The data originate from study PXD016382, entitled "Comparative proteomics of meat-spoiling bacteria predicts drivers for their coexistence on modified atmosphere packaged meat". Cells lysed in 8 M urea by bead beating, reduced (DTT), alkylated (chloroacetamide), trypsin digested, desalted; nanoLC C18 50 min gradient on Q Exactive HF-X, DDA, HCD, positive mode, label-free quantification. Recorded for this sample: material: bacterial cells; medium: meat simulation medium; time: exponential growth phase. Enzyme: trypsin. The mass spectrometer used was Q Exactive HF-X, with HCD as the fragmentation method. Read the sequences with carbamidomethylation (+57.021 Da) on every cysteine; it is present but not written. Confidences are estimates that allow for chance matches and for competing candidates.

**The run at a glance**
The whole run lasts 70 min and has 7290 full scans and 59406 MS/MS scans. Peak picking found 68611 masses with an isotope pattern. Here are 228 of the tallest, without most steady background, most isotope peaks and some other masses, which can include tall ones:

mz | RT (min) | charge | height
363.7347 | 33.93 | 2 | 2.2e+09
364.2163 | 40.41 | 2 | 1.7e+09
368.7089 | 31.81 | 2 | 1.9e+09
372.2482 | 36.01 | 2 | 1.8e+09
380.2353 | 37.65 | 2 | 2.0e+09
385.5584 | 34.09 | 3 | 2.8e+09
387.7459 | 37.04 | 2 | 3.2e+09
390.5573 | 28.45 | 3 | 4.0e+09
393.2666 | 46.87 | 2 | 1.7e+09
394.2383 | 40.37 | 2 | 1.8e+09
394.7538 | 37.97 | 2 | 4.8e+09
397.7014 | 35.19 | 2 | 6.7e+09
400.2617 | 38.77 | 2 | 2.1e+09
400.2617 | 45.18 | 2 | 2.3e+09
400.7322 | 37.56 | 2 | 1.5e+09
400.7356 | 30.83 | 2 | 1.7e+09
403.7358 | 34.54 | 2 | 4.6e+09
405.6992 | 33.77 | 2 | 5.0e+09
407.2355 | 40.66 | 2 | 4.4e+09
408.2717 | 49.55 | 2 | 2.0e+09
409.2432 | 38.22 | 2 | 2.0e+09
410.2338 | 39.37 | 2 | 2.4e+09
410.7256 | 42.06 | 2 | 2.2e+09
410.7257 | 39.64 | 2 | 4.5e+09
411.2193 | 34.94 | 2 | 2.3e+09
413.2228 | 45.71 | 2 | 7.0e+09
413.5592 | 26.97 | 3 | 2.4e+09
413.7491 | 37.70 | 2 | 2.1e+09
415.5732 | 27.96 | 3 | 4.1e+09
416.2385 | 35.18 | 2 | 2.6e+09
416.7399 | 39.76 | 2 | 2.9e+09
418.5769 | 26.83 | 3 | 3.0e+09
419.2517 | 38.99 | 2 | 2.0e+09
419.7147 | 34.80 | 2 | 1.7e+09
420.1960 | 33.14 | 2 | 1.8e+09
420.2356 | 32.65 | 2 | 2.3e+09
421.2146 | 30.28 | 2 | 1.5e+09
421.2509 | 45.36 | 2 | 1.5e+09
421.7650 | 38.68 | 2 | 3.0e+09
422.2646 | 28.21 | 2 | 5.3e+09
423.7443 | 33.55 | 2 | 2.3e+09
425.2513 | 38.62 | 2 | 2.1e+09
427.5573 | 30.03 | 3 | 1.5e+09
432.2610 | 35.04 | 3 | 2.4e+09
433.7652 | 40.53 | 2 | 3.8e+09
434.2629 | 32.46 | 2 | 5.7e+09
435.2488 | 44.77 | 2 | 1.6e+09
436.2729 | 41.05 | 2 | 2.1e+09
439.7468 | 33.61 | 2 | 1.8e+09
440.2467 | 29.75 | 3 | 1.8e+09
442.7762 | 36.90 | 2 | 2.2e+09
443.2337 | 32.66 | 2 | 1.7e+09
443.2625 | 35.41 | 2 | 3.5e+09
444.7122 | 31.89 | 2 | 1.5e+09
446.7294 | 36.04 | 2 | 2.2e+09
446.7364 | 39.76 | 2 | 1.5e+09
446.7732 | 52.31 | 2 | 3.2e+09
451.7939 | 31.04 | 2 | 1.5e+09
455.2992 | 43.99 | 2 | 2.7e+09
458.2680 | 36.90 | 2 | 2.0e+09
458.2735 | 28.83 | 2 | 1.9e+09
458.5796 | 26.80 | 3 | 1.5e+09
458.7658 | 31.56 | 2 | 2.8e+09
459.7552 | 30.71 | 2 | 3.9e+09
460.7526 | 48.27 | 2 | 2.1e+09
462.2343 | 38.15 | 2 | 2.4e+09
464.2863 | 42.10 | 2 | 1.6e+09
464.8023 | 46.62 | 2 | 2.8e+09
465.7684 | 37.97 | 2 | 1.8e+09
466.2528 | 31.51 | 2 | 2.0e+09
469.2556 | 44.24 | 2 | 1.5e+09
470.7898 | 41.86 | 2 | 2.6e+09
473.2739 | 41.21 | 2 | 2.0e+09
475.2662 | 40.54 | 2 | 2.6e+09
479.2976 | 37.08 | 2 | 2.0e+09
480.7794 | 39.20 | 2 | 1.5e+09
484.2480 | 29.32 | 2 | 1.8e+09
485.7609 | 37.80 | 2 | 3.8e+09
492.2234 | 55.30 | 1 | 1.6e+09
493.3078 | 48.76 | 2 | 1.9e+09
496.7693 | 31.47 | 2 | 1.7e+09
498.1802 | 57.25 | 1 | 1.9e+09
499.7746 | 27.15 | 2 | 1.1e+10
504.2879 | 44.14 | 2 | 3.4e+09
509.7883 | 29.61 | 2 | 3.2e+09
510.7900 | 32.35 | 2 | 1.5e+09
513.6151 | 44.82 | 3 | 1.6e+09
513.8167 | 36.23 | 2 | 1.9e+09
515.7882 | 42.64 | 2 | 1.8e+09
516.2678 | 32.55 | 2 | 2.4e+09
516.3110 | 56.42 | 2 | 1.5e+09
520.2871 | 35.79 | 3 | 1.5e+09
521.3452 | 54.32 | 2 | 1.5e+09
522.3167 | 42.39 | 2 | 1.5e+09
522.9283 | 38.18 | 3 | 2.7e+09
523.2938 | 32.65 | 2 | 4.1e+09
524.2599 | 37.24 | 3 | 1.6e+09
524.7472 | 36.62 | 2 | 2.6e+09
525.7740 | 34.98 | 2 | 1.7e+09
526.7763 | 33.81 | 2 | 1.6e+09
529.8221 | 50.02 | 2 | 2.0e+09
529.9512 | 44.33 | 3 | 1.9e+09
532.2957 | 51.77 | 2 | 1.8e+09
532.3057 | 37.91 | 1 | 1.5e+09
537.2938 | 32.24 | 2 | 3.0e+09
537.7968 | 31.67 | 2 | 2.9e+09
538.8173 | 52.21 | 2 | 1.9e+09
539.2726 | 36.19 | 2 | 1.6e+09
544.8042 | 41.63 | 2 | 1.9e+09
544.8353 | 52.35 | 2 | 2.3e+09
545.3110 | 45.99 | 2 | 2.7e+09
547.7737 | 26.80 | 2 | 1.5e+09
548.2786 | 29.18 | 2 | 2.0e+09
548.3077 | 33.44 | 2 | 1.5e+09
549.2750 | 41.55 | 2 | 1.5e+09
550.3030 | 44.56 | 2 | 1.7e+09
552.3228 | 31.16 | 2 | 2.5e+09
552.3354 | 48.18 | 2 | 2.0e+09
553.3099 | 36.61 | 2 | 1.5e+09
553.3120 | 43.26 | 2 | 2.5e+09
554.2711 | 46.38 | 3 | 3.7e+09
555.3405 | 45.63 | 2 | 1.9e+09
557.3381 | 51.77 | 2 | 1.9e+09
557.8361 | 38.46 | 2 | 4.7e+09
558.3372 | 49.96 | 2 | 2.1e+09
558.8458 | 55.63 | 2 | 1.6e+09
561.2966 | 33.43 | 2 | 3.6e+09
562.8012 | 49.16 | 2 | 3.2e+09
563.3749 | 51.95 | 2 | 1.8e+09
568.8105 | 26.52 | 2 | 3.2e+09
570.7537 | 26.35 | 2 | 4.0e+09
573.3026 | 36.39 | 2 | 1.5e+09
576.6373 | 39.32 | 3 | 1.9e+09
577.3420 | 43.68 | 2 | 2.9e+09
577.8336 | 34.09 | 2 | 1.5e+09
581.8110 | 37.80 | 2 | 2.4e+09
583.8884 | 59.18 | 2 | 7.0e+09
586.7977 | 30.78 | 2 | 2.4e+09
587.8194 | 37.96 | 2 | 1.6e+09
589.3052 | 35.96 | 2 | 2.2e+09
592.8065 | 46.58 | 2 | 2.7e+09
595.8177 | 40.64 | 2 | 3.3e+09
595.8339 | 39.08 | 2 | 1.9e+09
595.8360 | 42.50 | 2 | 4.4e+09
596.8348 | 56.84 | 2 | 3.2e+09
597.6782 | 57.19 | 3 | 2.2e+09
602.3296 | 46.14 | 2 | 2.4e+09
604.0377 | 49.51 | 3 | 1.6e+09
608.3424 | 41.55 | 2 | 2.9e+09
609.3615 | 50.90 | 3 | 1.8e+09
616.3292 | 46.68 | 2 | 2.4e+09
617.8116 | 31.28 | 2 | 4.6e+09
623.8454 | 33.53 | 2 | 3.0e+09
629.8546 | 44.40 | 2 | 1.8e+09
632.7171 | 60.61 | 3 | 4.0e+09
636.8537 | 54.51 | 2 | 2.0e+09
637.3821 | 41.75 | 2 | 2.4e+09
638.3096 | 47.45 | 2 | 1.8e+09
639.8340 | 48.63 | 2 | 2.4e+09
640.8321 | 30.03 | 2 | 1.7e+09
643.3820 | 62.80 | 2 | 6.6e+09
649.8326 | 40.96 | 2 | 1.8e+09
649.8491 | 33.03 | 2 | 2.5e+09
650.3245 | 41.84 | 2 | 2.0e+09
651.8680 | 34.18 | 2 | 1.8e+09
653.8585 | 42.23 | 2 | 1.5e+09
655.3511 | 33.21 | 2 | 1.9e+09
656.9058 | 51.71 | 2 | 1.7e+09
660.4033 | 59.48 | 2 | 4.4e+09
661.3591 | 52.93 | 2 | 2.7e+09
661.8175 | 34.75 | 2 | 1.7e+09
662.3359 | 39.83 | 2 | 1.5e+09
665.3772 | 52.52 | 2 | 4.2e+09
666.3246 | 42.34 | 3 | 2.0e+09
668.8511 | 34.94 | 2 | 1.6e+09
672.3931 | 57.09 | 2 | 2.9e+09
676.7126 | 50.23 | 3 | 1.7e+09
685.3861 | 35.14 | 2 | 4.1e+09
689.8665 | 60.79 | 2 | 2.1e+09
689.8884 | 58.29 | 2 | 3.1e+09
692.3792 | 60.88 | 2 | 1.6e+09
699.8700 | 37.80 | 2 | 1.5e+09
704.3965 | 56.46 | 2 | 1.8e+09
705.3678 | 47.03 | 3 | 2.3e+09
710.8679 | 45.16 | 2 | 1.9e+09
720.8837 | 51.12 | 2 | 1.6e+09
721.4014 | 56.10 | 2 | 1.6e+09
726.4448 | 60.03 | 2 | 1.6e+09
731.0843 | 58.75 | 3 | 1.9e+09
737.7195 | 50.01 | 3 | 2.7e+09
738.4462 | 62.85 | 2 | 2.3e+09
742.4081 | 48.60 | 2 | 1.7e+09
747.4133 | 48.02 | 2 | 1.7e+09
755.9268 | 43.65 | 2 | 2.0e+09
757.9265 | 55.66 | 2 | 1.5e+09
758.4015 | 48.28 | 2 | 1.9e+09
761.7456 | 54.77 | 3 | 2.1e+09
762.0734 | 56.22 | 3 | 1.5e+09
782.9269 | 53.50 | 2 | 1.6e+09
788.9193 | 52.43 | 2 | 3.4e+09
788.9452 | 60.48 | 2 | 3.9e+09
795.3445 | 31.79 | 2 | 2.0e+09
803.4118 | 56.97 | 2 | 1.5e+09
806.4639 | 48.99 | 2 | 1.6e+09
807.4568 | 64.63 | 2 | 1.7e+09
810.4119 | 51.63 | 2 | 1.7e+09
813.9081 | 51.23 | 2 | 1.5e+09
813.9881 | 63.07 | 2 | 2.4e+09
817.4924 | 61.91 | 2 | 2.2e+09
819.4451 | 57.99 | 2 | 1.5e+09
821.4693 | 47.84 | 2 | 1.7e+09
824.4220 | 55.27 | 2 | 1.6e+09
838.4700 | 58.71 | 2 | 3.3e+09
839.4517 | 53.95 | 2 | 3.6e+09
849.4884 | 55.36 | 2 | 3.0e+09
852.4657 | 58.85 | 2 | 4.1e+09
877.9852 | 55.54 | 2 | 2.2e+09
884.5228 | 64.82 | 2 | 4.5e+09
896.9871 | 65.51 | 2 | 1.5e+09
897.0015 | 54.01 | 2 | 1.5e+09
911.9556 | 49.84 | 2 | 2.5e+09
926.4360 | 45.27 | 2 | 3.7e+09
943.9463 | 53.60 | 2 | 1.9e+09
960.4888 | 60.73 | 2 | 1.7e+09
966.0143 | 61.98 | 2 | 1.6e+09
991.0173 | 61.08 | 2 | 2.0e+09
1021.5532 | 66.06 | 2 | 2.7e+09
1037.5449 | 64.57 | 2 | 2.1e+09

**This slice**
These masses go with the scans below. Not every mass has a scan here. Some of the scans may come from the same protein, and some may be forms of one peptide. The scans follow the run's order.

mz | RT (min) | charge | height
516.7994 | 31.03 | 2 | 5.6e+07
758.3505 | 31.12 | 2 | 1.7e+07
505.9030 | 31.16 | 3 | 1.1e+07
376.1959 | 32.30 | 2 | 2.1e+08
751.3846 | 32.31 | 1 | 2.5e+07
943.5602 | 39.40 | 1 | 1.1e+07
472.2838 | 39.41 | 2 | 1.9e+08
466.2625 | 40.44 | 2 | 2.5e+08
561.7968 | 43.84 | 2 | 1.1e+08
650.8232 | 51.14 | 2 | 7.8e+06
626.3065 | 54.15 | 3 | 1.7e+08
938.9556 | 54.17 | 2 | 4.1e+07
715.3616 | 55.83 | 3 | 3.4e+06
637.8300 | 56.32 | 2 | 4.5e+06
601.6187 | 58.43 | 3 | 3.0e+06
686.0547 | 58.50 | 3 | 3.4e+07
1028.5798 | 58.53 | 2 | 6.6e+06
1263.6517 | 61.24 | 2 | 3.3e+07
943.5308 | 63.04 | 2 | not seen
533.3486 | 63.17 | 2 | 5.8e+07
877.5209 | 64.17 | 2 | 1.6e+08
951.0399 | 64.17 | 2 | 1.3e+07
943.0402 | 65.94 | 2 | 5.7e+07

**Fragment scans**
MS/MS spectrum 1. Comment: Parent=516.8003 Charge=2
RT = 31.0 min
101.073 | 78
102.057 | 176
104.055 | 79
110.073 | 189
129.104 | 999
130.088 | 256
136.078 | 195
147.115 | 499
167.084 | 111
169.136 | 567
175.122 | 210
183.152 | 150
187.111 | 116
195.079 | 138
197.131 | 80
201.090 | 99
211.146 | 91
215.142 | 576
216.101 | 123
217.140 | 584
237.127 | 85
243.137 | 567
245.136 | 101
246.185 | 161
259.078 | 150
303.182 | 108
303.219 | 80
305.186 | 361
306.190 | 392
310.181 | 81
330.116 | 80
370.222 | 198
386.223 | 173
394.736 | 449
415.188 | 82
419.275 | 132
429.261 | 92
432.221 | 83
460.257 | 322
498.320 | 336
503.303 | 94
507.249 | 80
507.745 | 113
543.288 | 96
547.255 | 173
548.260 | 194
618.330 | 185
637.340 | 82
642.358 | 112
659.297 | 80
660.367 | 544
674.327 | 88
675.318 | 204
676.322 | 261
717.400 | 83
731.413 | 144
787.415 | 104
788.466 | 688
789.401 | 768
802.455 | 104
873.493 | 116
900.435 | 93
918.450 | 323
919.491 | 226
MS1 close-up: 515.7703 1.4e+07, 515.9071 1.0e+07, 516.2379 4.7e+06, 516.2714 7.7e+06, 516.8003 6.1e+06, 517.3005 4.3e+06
Peak annotations:
y1: 147.115
y2: 246.185
y6: 660.367
y7: 788.466
y7++: 394.736
y8++: 460.257
b2: 245.136
b6: 674.327
b7: 787.415
y1-H2O: 129.104
y1-NH3: 130.088
y6-H2O: 642.358
y7-NH3++: 386.223
a2: 217.140
int GDEI: 415.188
imm E: 102.057
imm M: 104.055
Proposed peptide: LMKGDEIVK
Certainty: 99%
Protein: Arginine--tRNA ligase (argS, A0A1D2LC11)
Apparently also in the isolation window: EM[Oxidation]AEAQAALDAEKR, 3+, precursor 516.92. Ions: y1 175.122, y2 303.219, y4 503.303, y5 618.330, y6 731.413, y7 802.455, y8 873.493

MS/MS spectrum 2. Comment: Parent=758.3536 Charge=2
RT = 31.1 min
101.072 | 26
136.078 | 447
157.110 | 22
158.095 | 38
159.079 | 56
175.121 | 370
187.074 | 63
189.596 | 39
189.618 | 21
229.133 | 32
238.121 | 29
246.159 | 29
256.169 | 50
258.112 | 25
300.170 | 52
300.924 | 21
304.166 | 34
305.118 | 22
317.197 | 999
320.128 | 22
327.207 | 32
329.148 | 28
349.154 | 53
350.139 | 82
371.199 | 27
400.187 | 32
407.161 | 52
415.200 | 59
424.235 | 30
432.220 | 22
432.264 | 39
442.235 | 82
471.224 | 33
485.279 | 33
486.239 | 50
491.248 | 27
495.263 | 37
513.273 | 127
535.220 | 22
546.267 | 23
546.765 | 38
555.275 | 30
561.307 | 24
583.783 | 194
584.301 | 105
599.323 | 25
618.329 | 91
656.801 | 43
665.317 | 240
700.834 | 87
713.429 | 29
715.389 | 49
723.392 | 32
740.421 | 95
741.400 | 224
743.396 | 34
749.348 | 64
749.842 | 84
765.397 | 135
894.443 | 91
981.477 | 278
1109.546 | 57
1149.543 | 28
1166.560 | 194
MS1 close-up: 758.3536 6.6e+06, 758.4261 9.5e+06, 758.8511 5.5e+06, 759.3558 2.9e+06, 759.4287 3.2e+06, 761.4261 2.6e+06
Peak annotations:
y1: 175.121
y2: 304.166
y3: 432.264
y4: 561.307
y5: 618.329
y6: 765.397
y7: 894.443
y8: 981.477
y9: 1109.546
y9++: 555.275
y10: 1166.560
y10++: 583.783
y11++: 665.317
y12++: 700.834
b2: 187.074
b3: 350.139
b4: 407.161
b5: 535.220
y1-H2O: 157.110
y1-NH3: 158.095
y9-H2O++: 546.267
y10-NH3: 1149.543
y11-NH3++: 656.801
a2: 159.079
precursor-H2O++: 749.348
precursor-NH3++: 749.842
int YGQ: 349.154
imm Q: 101.072
imm Y: 136.078
Proposed peptide: DAYGQSEFGEKER
Certainty: 99%
Protein: Arginine--tRNA ligase (argS, A0A1D2LC11)

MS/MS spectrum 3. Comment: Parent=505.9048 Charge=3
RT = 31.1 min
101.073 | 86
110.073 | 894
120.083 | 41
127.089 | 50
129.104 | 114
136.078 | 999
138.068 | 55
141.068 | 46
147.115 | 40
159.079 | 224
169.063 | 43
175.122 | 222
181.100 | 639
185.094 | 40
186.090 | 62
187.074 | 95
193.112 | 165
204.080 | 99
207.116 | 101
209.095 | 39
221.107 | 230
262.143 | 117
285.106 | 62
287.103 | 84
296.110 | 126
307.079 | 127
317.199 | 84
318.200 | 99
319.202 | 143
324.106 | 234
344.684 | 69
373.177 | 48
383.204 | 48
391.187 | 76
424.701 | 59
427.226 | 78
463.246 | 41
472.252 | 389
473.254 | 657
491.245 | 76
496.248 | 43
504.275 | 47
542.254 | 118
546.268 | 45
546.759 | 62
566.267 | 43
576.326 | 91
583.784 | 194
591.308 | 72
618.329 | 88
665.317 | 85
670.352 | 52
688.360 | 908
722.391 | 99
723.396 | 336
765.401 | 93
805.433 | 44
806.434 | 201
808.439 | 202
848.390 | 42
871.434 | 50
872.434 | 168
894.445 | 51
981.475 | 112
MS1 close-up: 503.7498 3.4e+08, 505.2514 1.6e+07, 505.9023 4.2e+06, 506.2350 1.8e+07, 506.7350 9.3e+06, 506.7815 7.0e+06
The same neutral mass as scan 2, in a different charge state and at about the same time. Recurring here: that scan's b2, y1, y5, y6, y7, y8, y10++ and y11++.
Peak annotations:
y1: 175.122
y5: 618.329
y6: 765.401
y6++: 383.204
y7: 894.445
y8: 981.475
y8++: 491.245
y10++: 583.784
y11++: 665.317
b2: 187.074
y9-H2O++: 546.268
y9-NH3++: 546.759
b2-H2O: 169.063
a2: 159.079
imm Q: 101.073
imm F: 120.083
imm Y: 136.078
Proposed peptide: DAYGQSEFGEKER
Certainty: 99%
Protein: Arginine--tRNA ligase (argS, A0A1D2LC11)
Apparently also in the isolation window: YCPSIEDK, 2+, precursor 506.23. Ions: y1 147.115, y2 262.143, b2 324.106, y3 391.187, y4 504.275, y5 591.308, y6 688.360, y7 848.390

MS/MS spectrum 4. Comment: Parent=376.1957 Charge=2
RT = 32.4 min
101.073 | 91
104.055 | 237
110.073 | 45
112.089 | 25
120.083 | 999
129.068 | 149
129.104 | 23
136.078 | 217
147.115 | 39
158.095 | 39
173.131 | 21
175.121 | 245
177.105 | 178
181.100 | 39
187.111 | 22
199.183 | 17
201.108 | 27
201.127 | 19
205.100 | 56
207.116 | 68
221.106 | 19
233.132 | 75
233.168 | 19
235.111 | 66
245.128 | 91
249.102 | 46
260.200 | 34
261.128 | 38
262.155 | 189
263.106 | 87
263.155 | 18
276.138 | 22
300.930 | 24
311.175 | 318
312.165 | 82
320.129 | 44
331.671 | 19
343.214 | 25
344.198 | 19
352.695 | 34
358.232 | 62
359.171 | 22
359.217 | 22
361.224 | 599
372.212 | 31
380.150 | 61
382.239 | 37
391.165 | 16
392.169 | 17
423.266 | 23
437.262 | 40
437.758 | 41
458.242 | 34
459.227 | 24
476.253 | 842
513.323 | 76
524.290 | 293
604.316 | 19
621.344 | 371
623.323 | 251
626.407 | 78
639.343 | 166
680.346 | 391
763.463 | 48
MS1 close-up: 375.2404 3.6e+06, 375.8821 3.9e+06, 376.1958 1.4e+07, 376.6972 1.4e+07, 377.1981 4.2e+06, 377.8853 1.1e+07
Peak annotations:
y1: 175.121
y2: 262.155
y3: 361.224
y4: 476.253
y5: 623.323
y5++: 312.165
y6: 680.346
b2: 129.068
b3: 276.138
b4: 391.165
y1-NH3: 158.095
y2-NH3: 245.128
y3-H2O: 343.214
y3-NH3: 344.198
y4-H2O: 458.242
y4-NH3: 459.227
y6-H2O++: 331.671
a2: 101.073
int GF-CO: 177.105
int VS: 187.111
int GF: 205.100
int FD-CO: 235.111
int FD: 263.106
int GFD: 320.129
imm R-NH3: 112.089
imm F: 120.083
Proposed peptide: AGFDVSR
Certainty: 99%
Protein: Arginine--tRNA ligase (argS, A0A1D2LC11)

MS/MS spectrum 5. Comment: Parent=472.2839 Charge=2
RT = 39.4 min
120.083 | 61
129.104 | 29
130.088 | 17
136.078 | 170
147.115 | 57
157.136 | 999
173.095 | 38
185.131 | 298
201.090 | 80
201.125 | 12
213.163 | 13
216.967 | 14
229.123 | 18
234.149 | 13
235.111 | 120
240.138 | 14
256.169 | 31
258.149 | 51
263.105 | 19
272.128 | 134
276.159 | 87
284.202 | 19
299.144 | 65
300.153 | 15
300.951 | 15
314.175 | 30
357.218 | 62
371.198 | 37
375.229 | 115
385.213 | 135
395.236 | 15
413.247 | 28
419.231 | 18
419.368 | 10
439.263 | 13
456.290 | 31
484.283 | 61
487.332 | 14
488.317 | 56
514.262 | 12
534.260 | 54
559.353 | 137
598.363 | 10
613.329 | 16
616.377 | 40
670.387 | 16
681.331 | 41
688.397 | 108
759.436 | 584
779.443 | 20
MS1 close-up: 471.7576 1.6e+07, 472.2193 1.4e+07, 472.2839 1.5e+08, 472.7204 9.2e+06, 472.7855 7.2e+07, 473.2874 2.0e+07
Peak annotations:
y1: 147.115
y2: 276.159
y3: 375.229
y4: 488.317
y5: 559.353
y6: 688.397
y7: 759.436
b2: 185.131
b3: 256.169
b4: 385.213
y1-H2O: 129.104
y1-NH3: 130.088
y2-H2O: 258.149
y3-H2O: 357.218
y6-H2O: 670.387
b8-H2O: 779.443
a2: 157.136
int AE-CO: 173.095
int AE: 201.090
int VE-CO: 201.125
int LV: 213.163
int VE: 229.123
int AEA: 272.128
int ALV: 284.202
int IAE: 314.175
int EALV: 413.247
Proposed peptide: AIAEALVEK
Certainty: 99%
Protein: Arginine--tRNA ligase (argS, A0A1D2LC11)

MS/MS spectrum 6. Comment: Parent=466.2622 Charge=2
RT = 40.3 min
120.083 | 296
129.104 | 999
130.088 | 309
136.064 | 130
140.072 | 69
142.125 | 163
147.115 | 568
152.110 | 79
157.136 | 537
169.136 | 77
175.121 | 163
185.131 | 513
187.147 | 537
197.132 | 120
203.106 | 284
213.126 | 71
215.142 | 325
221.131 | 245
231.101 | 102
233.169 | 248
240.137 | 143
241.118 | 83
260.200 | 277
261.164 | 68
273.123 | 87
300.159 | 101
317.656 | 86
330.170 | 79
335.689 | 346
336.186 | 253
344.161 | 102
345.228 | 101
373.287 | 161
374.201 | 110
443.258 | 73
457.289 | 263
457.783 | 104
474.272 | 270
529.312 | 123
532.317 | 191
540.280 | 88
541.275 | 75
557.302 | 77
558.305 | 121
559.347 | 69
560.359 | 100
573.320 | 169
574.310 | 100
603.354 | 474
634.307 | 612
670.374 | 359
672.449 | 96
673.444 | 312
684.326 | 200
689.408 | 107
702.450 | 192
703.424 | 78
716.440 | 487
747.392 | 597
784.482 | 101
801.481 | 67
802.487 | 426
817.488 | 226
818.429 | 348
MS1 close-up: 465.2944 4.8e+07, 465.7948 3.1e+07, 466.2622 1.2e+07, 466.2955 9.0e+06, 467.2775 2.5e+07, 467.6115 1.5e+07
Peak annotations:
y1: 175.121
y3: 345.228
y4: 474.272
y5: 634.307
y5++: 317.656
y6: 747.392
y6++: 374.201
y7: 818.429
b2: 185.131
a2: 157.136
int EAV: 300.159
Proposed peptide: LALCEAVR
Certainty: 99%
Protein: Arginine--tRNA ligase (argS, A0A1D2LC11)

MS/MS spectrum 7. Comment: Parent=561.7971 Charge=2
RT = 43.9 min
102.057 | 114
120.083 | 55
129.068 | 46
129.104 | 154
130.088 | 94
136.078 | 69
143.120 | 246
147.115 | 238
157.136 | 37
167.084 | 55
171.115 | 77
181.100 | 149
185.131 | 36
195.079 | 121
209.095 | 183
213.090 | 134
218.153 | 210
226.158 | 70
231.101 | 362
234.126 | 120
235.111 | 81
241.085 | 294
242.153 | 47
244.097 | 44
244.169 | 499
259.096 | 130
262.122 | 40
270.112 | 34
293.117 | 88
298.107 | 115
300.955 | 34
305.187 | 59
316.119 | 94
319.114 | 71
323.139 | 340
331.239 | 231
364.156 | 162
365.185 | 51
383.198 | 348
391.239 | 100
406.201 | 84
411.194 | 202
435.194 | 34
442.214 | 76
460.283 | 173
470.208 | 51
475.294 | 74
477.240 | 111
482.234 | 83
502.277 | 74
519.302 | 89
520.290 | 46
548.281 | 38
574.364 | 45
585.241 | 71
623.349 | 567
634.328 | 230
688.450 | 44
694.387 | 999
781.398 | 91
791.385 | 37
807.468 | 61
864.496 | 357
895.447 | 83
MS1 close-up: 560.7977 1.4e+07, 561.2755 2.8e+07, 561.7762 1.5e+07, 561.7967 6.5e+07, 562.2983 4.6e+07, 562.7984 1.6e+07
Peak annotations:
y1: 147.115
y2: 218.153
y3: 331.239
y4: 460.283
y5: 623.349
y6: 694.387
y7: 807.468
y8: 864.496
b2: 259.096
b3: 316.119
y1-H2O: 129.104
y1-NH3: 130.088
b2-H2O: 241.085
b3-H2O: 298.107
b4-H2O: 411.194
b5-H2O: 482.234
a1: 102.057
a2: 231.101
int GL-CO: 143.120
int LA-CO: 157.136
int GL: 171.115
int LA: 185.131
int AY: 235.111
int GLA: 242.153
int YE: 293.117
int AYE: 364.156
int YEL: 406.201
int LAYE: 477.240
imm Y: 136.078
Proposed peptide: EEGLAYELAK
Certainty: 99%
Protein: Arginine--tRNA ligase (argS, A0A1D2LC11)

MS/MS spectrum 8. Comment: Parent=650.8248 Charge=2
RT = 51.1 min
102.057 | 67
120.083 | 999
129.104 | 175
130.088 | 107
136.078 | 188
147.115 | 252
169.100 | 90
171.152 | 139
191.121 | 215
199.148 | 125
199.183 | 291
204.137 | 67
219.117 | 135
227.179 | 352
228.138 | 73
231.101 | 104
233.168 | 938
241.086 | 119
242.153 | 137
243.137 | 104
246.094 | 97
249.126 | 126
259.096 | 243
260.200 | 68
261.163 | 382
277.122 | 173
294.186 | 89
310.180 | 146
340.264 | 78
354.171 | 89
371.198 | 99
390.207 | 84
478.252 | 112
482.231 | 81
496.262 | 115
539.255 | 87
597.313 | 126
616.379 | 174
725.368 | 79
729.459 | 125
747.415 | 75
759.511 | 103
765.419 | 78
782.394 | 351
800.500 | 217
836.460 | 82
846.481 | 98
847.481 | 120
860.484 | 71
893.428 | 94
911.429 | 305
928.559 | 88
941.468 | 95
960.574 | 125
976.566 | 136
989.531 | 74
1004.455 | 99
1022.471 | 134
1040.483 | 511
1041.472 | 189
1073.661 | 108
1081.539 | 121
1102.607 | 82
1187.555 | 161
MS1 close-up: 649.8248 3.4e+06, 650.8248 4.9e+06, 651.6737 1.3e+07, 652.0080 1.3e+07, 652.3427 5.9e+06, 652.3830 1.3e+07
Peak annotations:
y1: 147.115
y2: 294.186
y3: 496.262
y4: 597.313
y6: 725.368
y7: 782.394
y9: 1040.483
y10: 1187.555
b2: 261.163
b3: 390.207
y1-H2O: 129.104
y1-NH3: 130.088
y3-H2O: 478.252
y8-H2O: 893.428
y9-H2O: 1022.471
a2: 233.168
int EE-CO: 231.101
int EE-H2O: 241.086
int FE-CO: 249.126
int EE: 259.096
int FE: 277.122
imm E: 102.057
imm F: 120.083
Proposed peptide: IFEEGGATW[Oxidation]FK
Certainty: 70%
Protein: Arginine--tRNA ligase (argS, A0A1D2LC11), if the peptide is right

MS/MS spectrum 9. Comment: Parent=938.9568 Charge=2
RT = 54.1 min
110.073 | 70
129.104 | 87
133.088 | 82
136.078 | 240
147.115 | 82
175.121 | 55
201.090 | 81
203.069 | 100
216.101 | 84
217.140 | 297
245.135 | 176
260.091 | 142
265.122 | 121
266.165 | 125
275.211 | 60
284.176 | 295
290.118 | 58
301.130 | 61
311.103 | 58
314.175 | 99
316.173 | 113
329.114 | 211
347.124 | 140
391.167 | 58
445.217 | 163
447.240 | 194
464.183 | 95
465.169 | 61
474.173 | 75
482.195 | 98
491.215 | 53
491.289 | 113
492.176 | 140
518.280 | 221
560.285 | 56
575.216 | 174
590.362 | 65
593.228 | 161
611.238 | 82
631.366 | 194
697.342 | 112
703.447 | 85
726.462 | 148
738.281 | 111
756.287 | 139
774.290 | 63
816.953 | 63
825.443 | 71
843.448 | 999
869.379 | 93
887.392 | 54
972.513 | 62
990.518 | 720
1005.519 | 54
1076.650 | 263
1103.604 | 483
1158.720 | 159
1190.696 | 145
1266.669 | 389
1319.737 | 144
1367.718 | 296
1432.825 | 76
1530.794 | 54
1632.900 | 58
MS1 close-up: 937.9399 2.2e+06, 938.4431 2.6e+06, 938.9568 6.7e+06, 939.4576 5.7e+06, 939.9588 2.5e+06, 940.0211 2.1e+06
Peak annotations:
y1: 147.115
y2: 284.176
y3: 447.240
y4: 518.280
y5: 631.366
y7: 843.448
y8: 990.518
y9: 1103.604
y10: 1266.669
y11: 1367.718
y12: 1530.794
b2: 203.069
b3: 260.091
b4: 347.124
b6: 611.238
b8: 887.392
y1-H2O: 129.104
y2-H2O: 266.165
y7-H2O: 825.443
y8-H2O: 972.513
b4-H2O: 329.114
b5-H2O: 492.176
b6-H2O: 593.228
b7-H2O: 756.287
b8-H2O: 869.379
int YT: 265.122
int PDIAYH: 697.342
imm H: 110.073
imm Y: 136.078
Proposed peptide: SDGSYTYLFPDIAYHK
Certainty: 99%
Protein: Arginine--tRNA ligase (argS, A0A1D2LC11)
Apparently also in the isolation window: MIAELENPYILVTDKK, 2+, precursor 939.02. Ions: b2 245.135, y2 275.211, b3 316.173, b4 445.217, y4 491.289, y5 590.362, y6 703.447, y9 1076.650, y10 1190.696, y11 1319.737, y12 1432.825, y14 1632.900

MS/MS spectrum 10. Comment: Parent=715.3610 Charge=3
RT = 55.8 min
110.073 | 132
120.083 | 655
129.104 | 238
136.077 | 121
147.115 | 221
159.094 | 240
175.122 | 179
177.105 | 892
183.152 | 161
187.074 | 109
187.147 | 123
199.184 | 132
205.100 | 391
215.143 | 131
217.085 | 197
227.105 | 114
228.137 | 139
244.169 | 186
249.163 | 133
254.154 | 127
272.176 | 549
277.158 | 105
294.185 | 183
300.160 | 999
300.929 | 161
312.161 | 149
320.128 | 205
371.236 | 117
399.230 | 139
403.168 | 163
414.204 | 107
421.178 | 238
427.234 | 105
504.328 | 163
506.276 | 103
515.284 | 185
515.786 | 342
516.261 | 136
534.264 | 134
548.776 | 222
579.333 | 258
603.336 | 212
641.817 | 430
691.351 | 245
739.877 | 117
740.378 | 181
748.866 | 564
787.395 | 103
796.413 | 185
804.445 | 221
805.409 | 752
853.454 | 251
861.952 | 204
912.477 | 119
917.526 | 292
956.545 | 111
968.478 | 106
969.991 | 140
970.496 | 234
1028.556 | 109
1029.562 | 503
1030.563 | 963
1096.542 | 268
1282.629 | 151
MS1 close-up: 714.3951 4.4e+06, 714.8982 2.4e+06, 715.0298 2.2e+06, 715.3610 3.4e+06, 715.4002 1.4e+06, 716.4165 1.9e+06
Peak annotations:
y1: 175.122
y5: 579.333
y7: 853.454
y7++: 427.234
y8: 968.478
y10: 1096.542
y10++: 548.776
y11: 1282.629
y11++: 641.817
y12++: 691.351
y13++: 748.866
y14++: 805.409
y15++: 861.952
y16++: 912.477
y17++: 969.991
b2: 205.100
b3: 320.128
b4: 421.178
b5: 534.264
b4-H2O: 403.168
a2: 177.105
int AD: 187.074
int TL-CO: 187.147
int TL: 215.143
int DT: 217.085
int YI-CO: 249.163
int YI: 277.158
imm H: 110.073
imm F: 120.083
imm Y: 136.077
imm W: 159.094
y17++ M+1: 970.496
Proposed peptide: GFDTLIDVWGADHHGYIAR isolated at M+1
Certainty: 99%
Protein: Arginine--tRNA ligase (argS, A0A1D2LC11)

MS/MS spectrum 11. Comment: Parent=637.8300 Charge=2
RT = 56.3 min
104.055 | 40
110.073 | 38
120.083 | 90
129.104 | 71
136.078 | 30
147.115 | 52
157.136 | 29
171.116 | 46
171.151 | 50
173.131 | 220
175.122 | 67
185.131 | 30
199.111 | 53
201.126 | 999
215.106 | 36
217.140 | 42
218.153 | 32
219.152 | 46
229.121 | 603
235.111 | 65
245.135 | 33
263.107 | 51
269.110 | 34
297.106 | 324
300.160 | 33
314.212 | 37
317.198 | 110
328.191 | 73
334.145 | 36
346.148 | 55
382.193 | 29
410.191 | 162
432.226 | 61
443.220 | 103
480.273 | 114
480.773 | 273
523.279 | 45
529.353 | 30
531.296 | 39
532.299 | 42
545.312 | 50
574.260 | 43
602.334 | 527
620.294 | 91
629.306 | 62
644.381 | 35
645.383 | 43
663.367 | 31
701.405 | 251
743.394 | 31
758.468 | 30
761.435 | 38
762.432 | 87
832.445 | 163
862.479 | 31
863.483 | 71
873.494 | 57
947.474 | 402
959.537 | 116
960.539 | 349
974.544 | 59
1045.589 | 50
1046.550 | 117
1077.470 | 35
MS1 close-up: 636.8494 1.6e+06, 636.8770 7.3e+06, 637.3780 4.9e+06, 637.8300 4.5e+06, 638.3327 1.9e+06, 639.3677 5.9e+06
Peak annotations:
y1: 175.122
y3: 317.198
y4: 432.226
y5: 545.312
y6: 602.334
y7: 701.405
y8: 832.445
y9: 947.474
y10: 1046.550
b2: 229.121
b3: 328.191
b4: 443.220
b5: 574.260
a2: 201.126
int GL: 171.116
int VD: 215.106
int LDA: 300.160
int VDM: 346.148
imm M: 104.055
Proposed peptide: DLVDMVGLDAAR
Certainty: 90%
Protein: Arginine--tRNA ligase (argS, A0A1D2LC11)
Apparently also in the isolation window: SLIPTVEMAIAK, 2+, precursor 636.88. Ions: y1 147.115, y2 218.153, b3 314.212, y7 761.435, y8 862.479, y9 959.537

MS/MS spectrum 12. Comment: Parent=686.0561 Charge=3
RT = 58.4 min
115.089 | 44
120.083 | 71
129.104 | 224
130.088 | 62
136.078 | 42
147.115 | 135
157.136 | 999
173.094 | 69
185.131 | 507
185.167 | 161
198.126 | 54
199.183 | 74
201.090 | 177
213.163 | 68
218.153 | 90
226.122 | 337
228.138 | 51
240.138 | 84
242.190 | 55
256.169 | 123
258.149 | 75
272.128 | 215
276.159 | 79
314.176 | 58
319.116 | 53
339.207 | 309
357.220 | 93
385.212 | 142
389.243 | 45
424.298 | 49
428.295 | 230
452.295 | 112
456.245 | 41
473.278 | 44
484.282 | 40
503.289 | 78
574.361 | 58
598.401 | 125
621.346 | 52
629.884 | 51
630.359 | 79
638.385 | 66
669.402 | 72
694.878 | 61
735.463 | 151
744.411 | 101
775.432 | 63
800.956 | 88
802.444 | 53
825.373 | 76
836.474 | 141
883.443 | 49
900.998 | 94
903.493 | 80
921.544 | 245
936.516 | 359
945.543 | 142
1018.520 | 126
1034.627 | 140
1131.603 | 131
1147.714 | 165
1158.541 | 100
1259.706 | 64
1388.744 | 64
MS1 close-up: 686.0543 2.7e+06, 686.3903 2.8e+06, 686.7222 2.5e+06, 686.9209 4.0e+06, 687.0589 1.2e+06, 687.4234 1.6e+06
Compared with scan 5, this peptide measures about 1112.59 Da heavier. Recurring here: that scan's b2, b3, b4, y1 and y2.
Peak annotations:
y1: 147.115
y2: 276.159
y3: 389.243
y4: 503.289
y7: 802.444
y8: 903.493
y9: 1018.520
y10: 1131.603
y11: 1259.706
y11++: 630.359
y12: 1388.744
y12++: 694.878
y13++: 744.411
y14++: 800.956
y15++: 836.474
y16++: 900.998
y17++: 936.516
b2: 185.131
b3: 256.169
b4: 385.212
y1-H2O: 129.104
y1-NH3: 130.088
y2-H2O: 258.149
y6-H2O: 669.402
y11-H2O++: 621.346
a2: 157.136
a4: 357.220
int AE-CO: 173.094
int LV-CO: 185.167
int AE: 201.090
int LV: 213.163
int LN: 228.138
int KL: 242.190
int AEA: 272.128
int IAE: 314.176
Proposed peptide: AIAEALVEKLDTDALNIEK
Certainty: 99%
Protein: Arginine--tRNA ligase (argS, A0A1D2LC11)

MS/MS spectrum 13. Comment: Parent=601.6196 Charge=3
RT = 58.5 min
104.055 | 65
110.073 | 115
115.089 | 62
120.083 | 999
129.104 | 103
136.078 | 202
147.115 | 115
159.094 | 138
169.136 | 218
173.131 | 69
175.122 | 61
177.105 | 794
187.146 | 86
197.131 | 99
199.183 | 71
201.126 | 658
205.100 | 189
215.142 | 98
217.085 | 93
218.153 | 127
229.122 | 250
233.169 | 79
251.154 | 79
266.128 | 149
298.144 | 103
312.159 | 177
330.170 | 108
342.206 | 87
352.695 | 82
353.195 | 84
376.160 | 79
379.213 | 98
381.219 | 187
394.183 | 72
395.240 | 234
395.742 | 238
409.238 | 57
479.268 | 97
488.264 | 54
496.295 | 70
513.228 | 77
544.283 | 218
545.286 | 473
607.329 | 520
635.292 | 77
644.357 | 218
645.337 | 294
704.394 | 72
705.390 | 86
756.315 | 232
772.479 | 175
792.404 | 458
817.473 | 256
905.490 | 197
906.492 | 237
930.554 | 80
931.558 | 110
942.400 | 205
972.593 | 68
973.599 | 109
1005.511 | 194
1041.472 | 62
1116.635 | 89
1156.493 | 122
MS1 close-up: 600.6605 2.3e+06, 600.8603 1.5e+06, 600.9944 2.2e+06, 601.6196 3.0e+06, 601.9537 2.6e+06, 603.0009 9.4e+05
Peak annotations:
y4: 513.228
y7: 756.315
y8: 942.400
y9: 1041.472
y10: 1156.493
y11++: 635.292
b2: 205.100
a2: 177.105
int DTL-H2O: 312.159
int DTL: 330.170
int LID: 342.206
imm H: 110.073
imm F: 120.083
imm Y: 136.078
imm W: 159.094
Proposed peptide: GFDTLIDVWGADHHGY
Certainty: 98%
Protein: Arginine--tRNA ligase (argS, A0A1D2LC11)

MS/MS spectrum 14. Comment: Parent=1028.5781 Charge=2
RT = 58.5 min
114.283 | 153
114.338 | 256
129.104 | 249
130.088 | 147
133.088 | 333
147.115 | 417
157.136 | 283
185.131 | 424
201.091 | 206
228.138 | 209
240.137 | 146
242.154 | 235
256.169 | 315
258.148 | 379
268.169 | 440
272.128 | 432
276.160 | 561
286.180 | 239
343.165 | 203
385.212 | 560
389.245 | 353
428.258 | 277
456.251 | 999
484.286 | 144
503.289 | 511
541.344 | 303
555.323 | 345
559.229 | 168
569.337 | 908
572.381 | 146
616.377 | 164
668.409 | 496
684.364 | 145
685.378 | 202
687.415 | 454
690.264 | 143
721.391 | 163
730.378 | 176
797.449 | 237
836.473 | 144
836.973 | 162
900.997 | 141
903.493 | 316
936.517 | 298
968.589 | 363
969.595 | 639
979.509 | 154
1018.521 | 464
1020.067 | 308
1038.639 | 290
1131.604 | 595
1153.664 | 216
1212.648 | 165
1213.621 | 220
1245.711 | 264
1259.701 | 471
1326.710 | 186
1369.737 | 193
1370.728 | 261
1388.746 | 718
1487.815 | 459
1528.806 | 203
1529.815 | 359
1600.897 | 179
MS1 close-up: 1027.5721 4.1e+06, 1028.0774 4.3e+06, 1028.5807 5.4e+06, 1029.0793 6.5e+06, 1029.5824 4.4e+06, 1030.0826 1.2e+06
Same neutral mass as scan 12, at another charge and at about the same time. Shared peaks include scan 12's y8, y9, y10, y11, y12, y15++, y16++ and y17++.
Peak annotations:
y1: 147.115
y2: 276.160
y3: 389.245
y4: 503.289
y5: 616.377
y6: 687.415
y8: 903.493
y9: 1018.521
y10: 1131.604
y11: 1259.701
y12: 1388.746
y13: 1487.815
y14: 1600.897
y15++: 836.473
y16++: 900.997
y17++: 936.517
b2: 185.131
b3: 256.169
b4: 385.212
b5: 456.251
b6: 569.337
b7: 668.409
b8: 797.449
b10: 1038.639
b11: 1153.664
b13: 1369.737
b13++: 685.378
y1-H2O: 129.104
y1-NH3: 130.088
y2-H2O: 258.148
y12-H2O: 1370.728
a2: 157.136
a5: 428.258
a6: 541.344
precursor-NH3++: 1020.067
int AE: 201.091
int LN: 228.138
int AEA: 272.128
y15++ M+1: 836.973
Proposed peptide: AIAEALVEKLDTDALNIEK
Certainty: 99%
Protein: Arginine--tRNA ligase (argS, A0A1D2LC11)

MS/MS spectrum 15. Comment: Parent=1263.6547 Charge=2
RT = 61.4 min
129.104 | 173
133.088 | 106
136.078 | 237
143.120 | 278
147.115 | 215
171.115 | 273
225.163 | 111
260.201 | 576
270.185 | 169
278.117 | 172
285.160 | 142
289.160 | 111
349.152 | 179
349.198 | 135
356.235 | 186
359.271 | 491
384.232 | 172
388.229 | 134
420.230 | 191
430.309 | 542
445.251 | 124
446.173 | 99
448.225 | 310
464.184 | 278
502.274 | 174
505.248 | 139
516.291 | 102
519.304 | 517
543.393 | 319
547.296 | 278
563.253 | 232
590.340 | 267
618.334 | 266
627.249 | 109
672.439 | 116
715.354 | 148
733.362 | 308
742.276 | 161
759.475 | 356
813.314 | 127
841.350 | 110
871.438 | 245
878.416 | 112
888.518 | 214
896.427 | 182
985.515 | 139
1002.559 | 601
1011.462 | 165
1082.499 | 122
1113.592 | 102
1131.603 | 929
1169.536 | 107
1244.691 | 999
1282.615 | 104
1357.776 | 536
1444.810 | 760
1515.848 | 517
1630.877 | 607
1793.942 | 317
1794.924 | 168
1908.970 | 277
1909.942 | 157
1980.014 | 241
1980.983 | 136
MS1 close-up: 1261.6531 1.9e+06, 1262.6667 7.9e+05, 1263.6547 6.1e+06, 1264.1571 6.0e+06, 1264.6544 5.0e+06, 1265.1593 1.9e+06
Peak annotations:
y1: 147.115
y2: 260.201
y3: 359.271
y4: 430.309
y5: 543.393
y6: 672.439
y7: 759.475
y8: 888.518
y9: 1002.559
y10: 1131.603
y11: 1244.691
y12: 1357.776
y13: 1444.810
y14: 1515.848
y15: 1630.877
y16: 1793.942
y17: 1908.970
y18: 1980.014
b2: 171.115
b3: 270.185
b5: 384.232
b6: 547.296
b7: 618.334
b8: 733.362
b9: 896.427
b10: 1011.462
b11: 1082.499
b12: 1169.536
b13: 1282.615
y1-H2O: 129.104
y10-H2O: 1113.592
b8-H2O: 715.354
b9-H2O: 878.416
a2: 143.120
a5: 356.235
a7: 590.340
int GGY: 278.117
imm Y: 136.078
Proposed peptide: GIVGGYADYDASLLENESELAVLK
Certainty: 99%
Protein: Arginine--tRNA ligase (argS, A0A1D2LC11)

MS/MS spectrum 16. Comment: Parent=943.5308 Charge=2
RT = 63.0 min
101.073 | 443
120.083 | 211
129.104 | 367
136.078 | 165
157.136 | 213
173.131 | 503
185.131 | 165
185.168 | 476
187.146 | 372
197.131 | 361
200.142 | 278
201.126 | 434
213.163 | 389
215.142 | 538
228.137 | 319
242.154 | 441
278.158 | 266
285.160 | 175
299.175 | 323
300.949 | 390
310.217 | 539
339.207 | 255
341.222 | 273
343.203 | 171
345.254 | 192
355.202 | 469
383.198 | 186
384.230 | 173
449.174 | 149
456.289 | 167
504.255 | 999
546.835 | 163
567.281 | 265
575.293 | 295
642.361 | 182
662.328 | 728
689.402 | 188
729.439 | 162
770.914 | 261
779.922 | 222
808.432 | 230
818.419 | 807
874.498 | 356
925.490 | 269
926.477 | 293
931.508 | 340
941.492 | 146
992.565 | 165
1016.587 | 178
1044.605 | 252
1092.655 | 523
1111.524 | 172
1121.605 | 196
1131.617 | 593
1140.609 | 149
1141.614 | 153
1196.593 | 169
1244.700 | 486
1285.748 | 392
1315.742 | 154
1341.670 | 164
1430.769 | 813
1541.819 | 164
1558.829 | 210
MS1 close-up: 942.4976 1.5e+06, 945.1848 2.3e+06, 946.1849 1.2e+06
Peak annotations:
y2: 278.158
y4: 504.255
y5: 575.293
y6: 662.328
y8: 818.419
y9: 931.508
y10: 1044.605
y11: 1131.617
y12: 1244.700
y13: 1315.742
y14: 1430.769
y15: 1558.829
y15++: 779.922
b2: 215.142
b4: 456.289
b6: 642.361
y15-NH3: 1541.819
y15-H2O++: 770.914
b2-H2O: 197.131
b3-H2O: 310.217
a2: 187.146
int AL-CO: 157.136
int LS-CO: 173.131
int AL: 185.131
int LS: 201.126
int LQ: 242.154
int TLQ: 343.203
int PEK: 355.202
imm Q: 101.073
Proposed peptide: ITLQN[Deamidated]ALSLIGVSAPEKM
Certainty: 99%
Protein: Arginine--tRNA ligase (argS, A0A1D2LC11)

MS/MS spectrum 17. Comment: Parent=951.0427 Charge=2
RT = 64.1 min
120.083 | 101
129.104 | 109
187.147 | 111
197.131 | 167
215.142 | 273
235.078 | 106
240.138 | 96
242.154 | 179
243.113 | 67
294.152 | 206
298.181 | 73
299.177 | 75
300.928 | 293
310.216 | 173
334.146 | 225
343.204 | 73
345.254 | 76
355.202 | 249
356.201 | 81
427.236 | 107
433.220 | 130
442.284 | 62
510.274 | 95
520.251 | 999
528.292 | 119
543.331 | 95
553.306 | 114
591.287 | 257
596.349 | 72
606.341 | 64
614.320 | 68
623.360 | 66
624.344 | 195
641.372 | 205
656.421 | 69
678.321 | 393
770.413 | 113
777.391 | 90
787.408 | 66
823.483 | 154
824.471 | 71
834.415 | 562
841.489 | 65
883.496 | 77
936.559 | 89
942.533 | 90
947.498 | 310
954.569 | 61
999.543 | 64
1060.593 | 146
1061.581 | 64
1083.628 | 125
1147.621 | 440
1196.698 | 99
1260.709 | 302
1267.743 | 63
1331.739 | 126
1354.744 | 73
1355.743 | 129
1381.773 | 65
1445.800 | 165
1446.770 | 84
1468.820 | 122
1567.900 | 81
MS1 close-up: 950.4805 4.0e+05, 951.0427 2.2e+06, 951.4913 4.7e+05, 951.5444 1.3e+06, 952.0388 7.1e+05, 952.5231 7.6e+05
Peak annotations:
y2: 294.152
y4: 520.251
y5: 591.287
y6: 678.321
y7: 777.391
y8: 834.415
y9: 947.498
y10: 1060.593
y11: 1147.621
y12: 1260.709
y13: 1331.739
y14: 1445.800
b2: 215.142
b6: 641.372
b8: 841.489
b9: 954.569
y6-CH4SO: 614.320
y8-CH4SO: 770.413
y9-CH4SO: 883.496
y12-CH4SO: 1196.698
y13-CH4SO: 1267.743
b2-H2O: 197.131
b3-H2O: 310.216
b5-NH3: 553.306
b6-H2O: 623.360
b6-NH3: 624.344
b8-H2O: 823.483
b8-NH3: 824.471
b9-H2O: 936.559
a2: 187.147
precursor-NH3++: 942.533
int LQ: 242.154
int QN: 243.113
int NAL: 299.177
int TLQ: 343.204
int PEK: 355.202
int LQNA: 427.236
Proposed peptide: ITLQNALSLIGVSAPEKM[Oxidation]
Certainty: 99%
Protein: Arginine--tRNA ligase (argS, A0A1D2LC11)

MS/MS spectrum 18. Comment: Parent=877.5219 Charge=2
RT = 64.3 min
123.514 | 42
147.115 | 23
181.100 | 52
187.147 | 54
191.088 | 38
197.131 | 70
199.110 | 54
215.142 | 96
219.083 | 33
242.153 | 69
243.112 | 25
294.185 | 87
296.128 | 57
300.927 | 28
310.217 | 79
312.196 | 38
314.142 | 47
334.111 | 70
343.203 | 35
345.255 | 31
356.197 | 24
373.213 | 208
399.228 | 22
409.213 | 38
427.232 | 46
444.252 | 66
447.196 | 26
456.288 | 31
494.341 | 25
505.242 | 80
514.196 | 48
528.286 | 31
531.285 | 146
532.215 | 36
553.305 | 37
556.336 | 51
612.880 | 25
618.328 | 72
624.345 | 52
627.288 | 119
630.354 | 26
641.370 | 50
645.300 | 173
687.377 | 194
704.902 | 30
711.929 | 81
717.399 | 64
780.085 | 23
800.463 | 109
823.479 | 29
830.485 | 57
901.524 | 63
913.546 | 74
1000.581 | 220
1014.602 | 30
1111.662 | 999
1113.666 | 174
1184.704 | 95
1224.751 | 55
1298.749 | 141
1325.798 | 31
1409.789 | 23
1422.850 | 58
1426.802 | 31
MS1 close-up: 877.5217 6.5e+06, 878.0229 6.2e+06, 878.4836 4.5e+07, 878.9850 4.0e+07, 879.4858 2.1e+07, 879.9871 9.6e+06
Against scan 16, the neutral mass is about 132.02 Da lighter. Recurring here: that scan's b2 and b4. Moved by the same mass: that scan's y14 to 1298.749 (y13 here), y15 to 1426.802 (y14 here).
Peak annotations:
y1: 147.115
y3: 373.213
y4: 444.252
y5: 531.285
y6: 630.354
y7: 687.377
y8: 800.463
y9: 913.546
y10: 1000.581
y11: 1113.666
y12: 1184.704
y13: 1298.749
y14: 1426.802
b2: 215.142
b4: 456.288
b6: 641.370
y14-NH3: 1409.789
y14-H2O++: 704.902
b2-H2O: 197.131
b3-H2O: 310.217
b5-NH3: 553.305
b6-NH3: 624.345
b8-H2O: 823.479
a2: 187.147
int LQ: 242.153
int QN: 243.112
int TLQ: 343.203
int LQN: 356.197
Proposed peptide: ITLQNALSLIGVSAPEK
Certainty: 99%
Protein: Arginine--tRNA ligase (argS, A0A1D2LC11)

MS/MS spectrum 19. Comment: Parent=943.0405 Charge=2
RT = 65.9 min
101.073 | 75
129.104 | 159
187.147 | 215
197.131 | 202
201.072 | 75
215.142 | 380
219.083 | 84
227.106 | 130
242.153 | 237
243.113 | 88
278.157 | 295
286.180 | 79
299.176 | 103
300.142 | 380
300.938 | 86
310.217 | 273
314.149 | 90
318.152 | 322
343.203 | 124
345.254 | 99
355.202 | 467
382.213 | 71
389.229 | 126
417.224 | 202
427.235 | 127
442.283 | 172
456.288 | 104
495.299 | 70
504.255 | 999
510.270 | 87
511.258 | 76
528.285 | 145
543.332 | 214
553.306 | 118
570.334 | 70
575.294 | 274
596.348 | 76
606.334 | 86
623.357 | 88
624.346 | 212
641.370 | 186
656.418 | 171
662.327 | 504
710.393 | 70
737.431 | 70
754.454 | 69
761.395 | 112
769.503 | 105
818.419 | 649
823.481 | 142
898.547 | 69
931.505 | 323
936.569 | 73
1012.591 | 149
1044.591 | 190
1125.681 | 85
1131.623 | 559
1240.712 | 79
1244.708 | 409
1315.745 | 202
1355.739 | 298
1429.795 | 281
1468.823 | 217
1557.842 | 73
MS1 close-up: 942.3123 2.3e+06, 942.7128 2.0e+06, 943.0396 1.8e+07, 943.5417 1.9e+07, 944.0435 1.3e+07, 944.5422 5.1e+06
Relative to scan 16, the neutral mass is about 0.98 Da lighter. Shared peaks include that scan's y5, y6, y8, y9, y10, y11, y12 and y13. Moved by the same mass: that scan's b6 to 641.370, y14 to 1429.795, y15 to 1557.842.
Peak annotations:
y2: 278.157
y4: 504.255
y5: 575.294
y6: 662.327
y7: 761.395
y8: 818.419
y9: 931.505
y10: 1044.591
y11: 1131.623
y12: 1244.708
y13: 1315.745
y14: 1429.795
y15: 1557.842
b2: 215.142
b4: 456.288
b5: 570.334
b6: 641.370
b7: 754.454
b2-H2O: 197.131
b3-H2O: 310.217
b5-NH3: 553.306
b6-H2O: 623.357
b6-NH3: 624.346
b7-NH3: 737.431
b8-H2O: 823.481
b9-H2O: 936.569
a2: 187.147
int PE: 227.106
int LQ: 242.153
int QN: 243.113
int NAL: 299.176
int QNA: 314.149
int TLQ: 343.203
int PEK: 355.202
int LQNA: 427.235
imm Q: 101.073
Proposed peptide: ITLQNALSLIGVSAPEKM
Certainty: 99%
Protein: Arginine--tRNA ligase (argS, A0A1D2LC11)

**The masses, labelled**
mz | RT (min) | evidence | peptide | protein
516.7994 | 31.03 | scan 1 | LMKGDEIVK | argS
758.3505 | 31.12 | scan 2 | DAYGQSEFGEKER | argS
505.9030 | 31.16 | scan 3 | DAYGQSEFGEKER | argS
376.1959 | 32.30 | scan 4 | AGFDVSR | argS
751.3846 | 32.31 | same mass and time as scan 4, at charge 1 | AGFDVSR | argS
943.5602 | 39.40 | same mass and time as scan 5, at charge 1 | AIAEALVEK | argS
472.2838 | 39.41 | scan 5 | AIAEALVEK | argS
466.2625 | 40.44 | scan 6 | LALCEAVR | argS
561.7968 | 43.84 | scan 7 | EEGLAYELAK | argS
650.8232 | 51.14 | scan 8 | IFEEGGATW[Oxidation]FK (uncertain) | argS, if the peptide is right
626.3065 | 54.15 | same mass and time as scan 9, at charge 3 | SDGSYTYLFPDIAYHK | argS
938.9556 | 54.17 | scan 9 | SDGSYTYLFPDIAYHK | argS
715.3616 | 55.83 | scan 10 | GFDTLIDVWGADHHGYIAR isolated at M+1 | argS
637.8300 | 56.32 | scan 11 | DLVDMVGLDAAR | argS
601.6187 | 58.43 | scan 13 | GFDTLIDVWGADHHGY | argS
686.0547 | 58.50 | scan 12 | AIAEALVEKLDTDALNIEK | argS
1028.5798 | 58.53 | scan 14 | AIAEALVEKLDTDALNIEK | argS
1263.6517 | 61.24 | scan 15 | GIVGGYADYDASLLENESELAVLK | argS
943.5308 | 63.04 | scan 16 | ITLQN[Deamidated]ALSLIGVSAPEKM | argS
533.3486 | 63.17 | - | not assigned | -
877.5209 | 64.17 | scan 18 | ITLQNALSLIGVSAPEK | argS
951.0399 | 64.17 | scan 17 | ITLQNALSLIGVSAPEKM[Oxidation] | argS
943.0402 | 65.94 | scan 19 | ITLQNALSLIGVSAPEKM | argS

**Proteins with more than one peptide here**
- Scans 1, 2, 3, 4, 5, 6, 7, 9, 10, 11, 12, 13, 14, 15, 16, 17, 18 and 19: 14 peptides of Arginine--tRNA ligase (argS, A0A1D2LC11). These scans cover residues 64-82, 112-124, 159-165, 237-246, 311-326, 332-350, 375-383, 396-407, 456-479 and 533-558 of its 558 residues. Scan 8 may belong here too.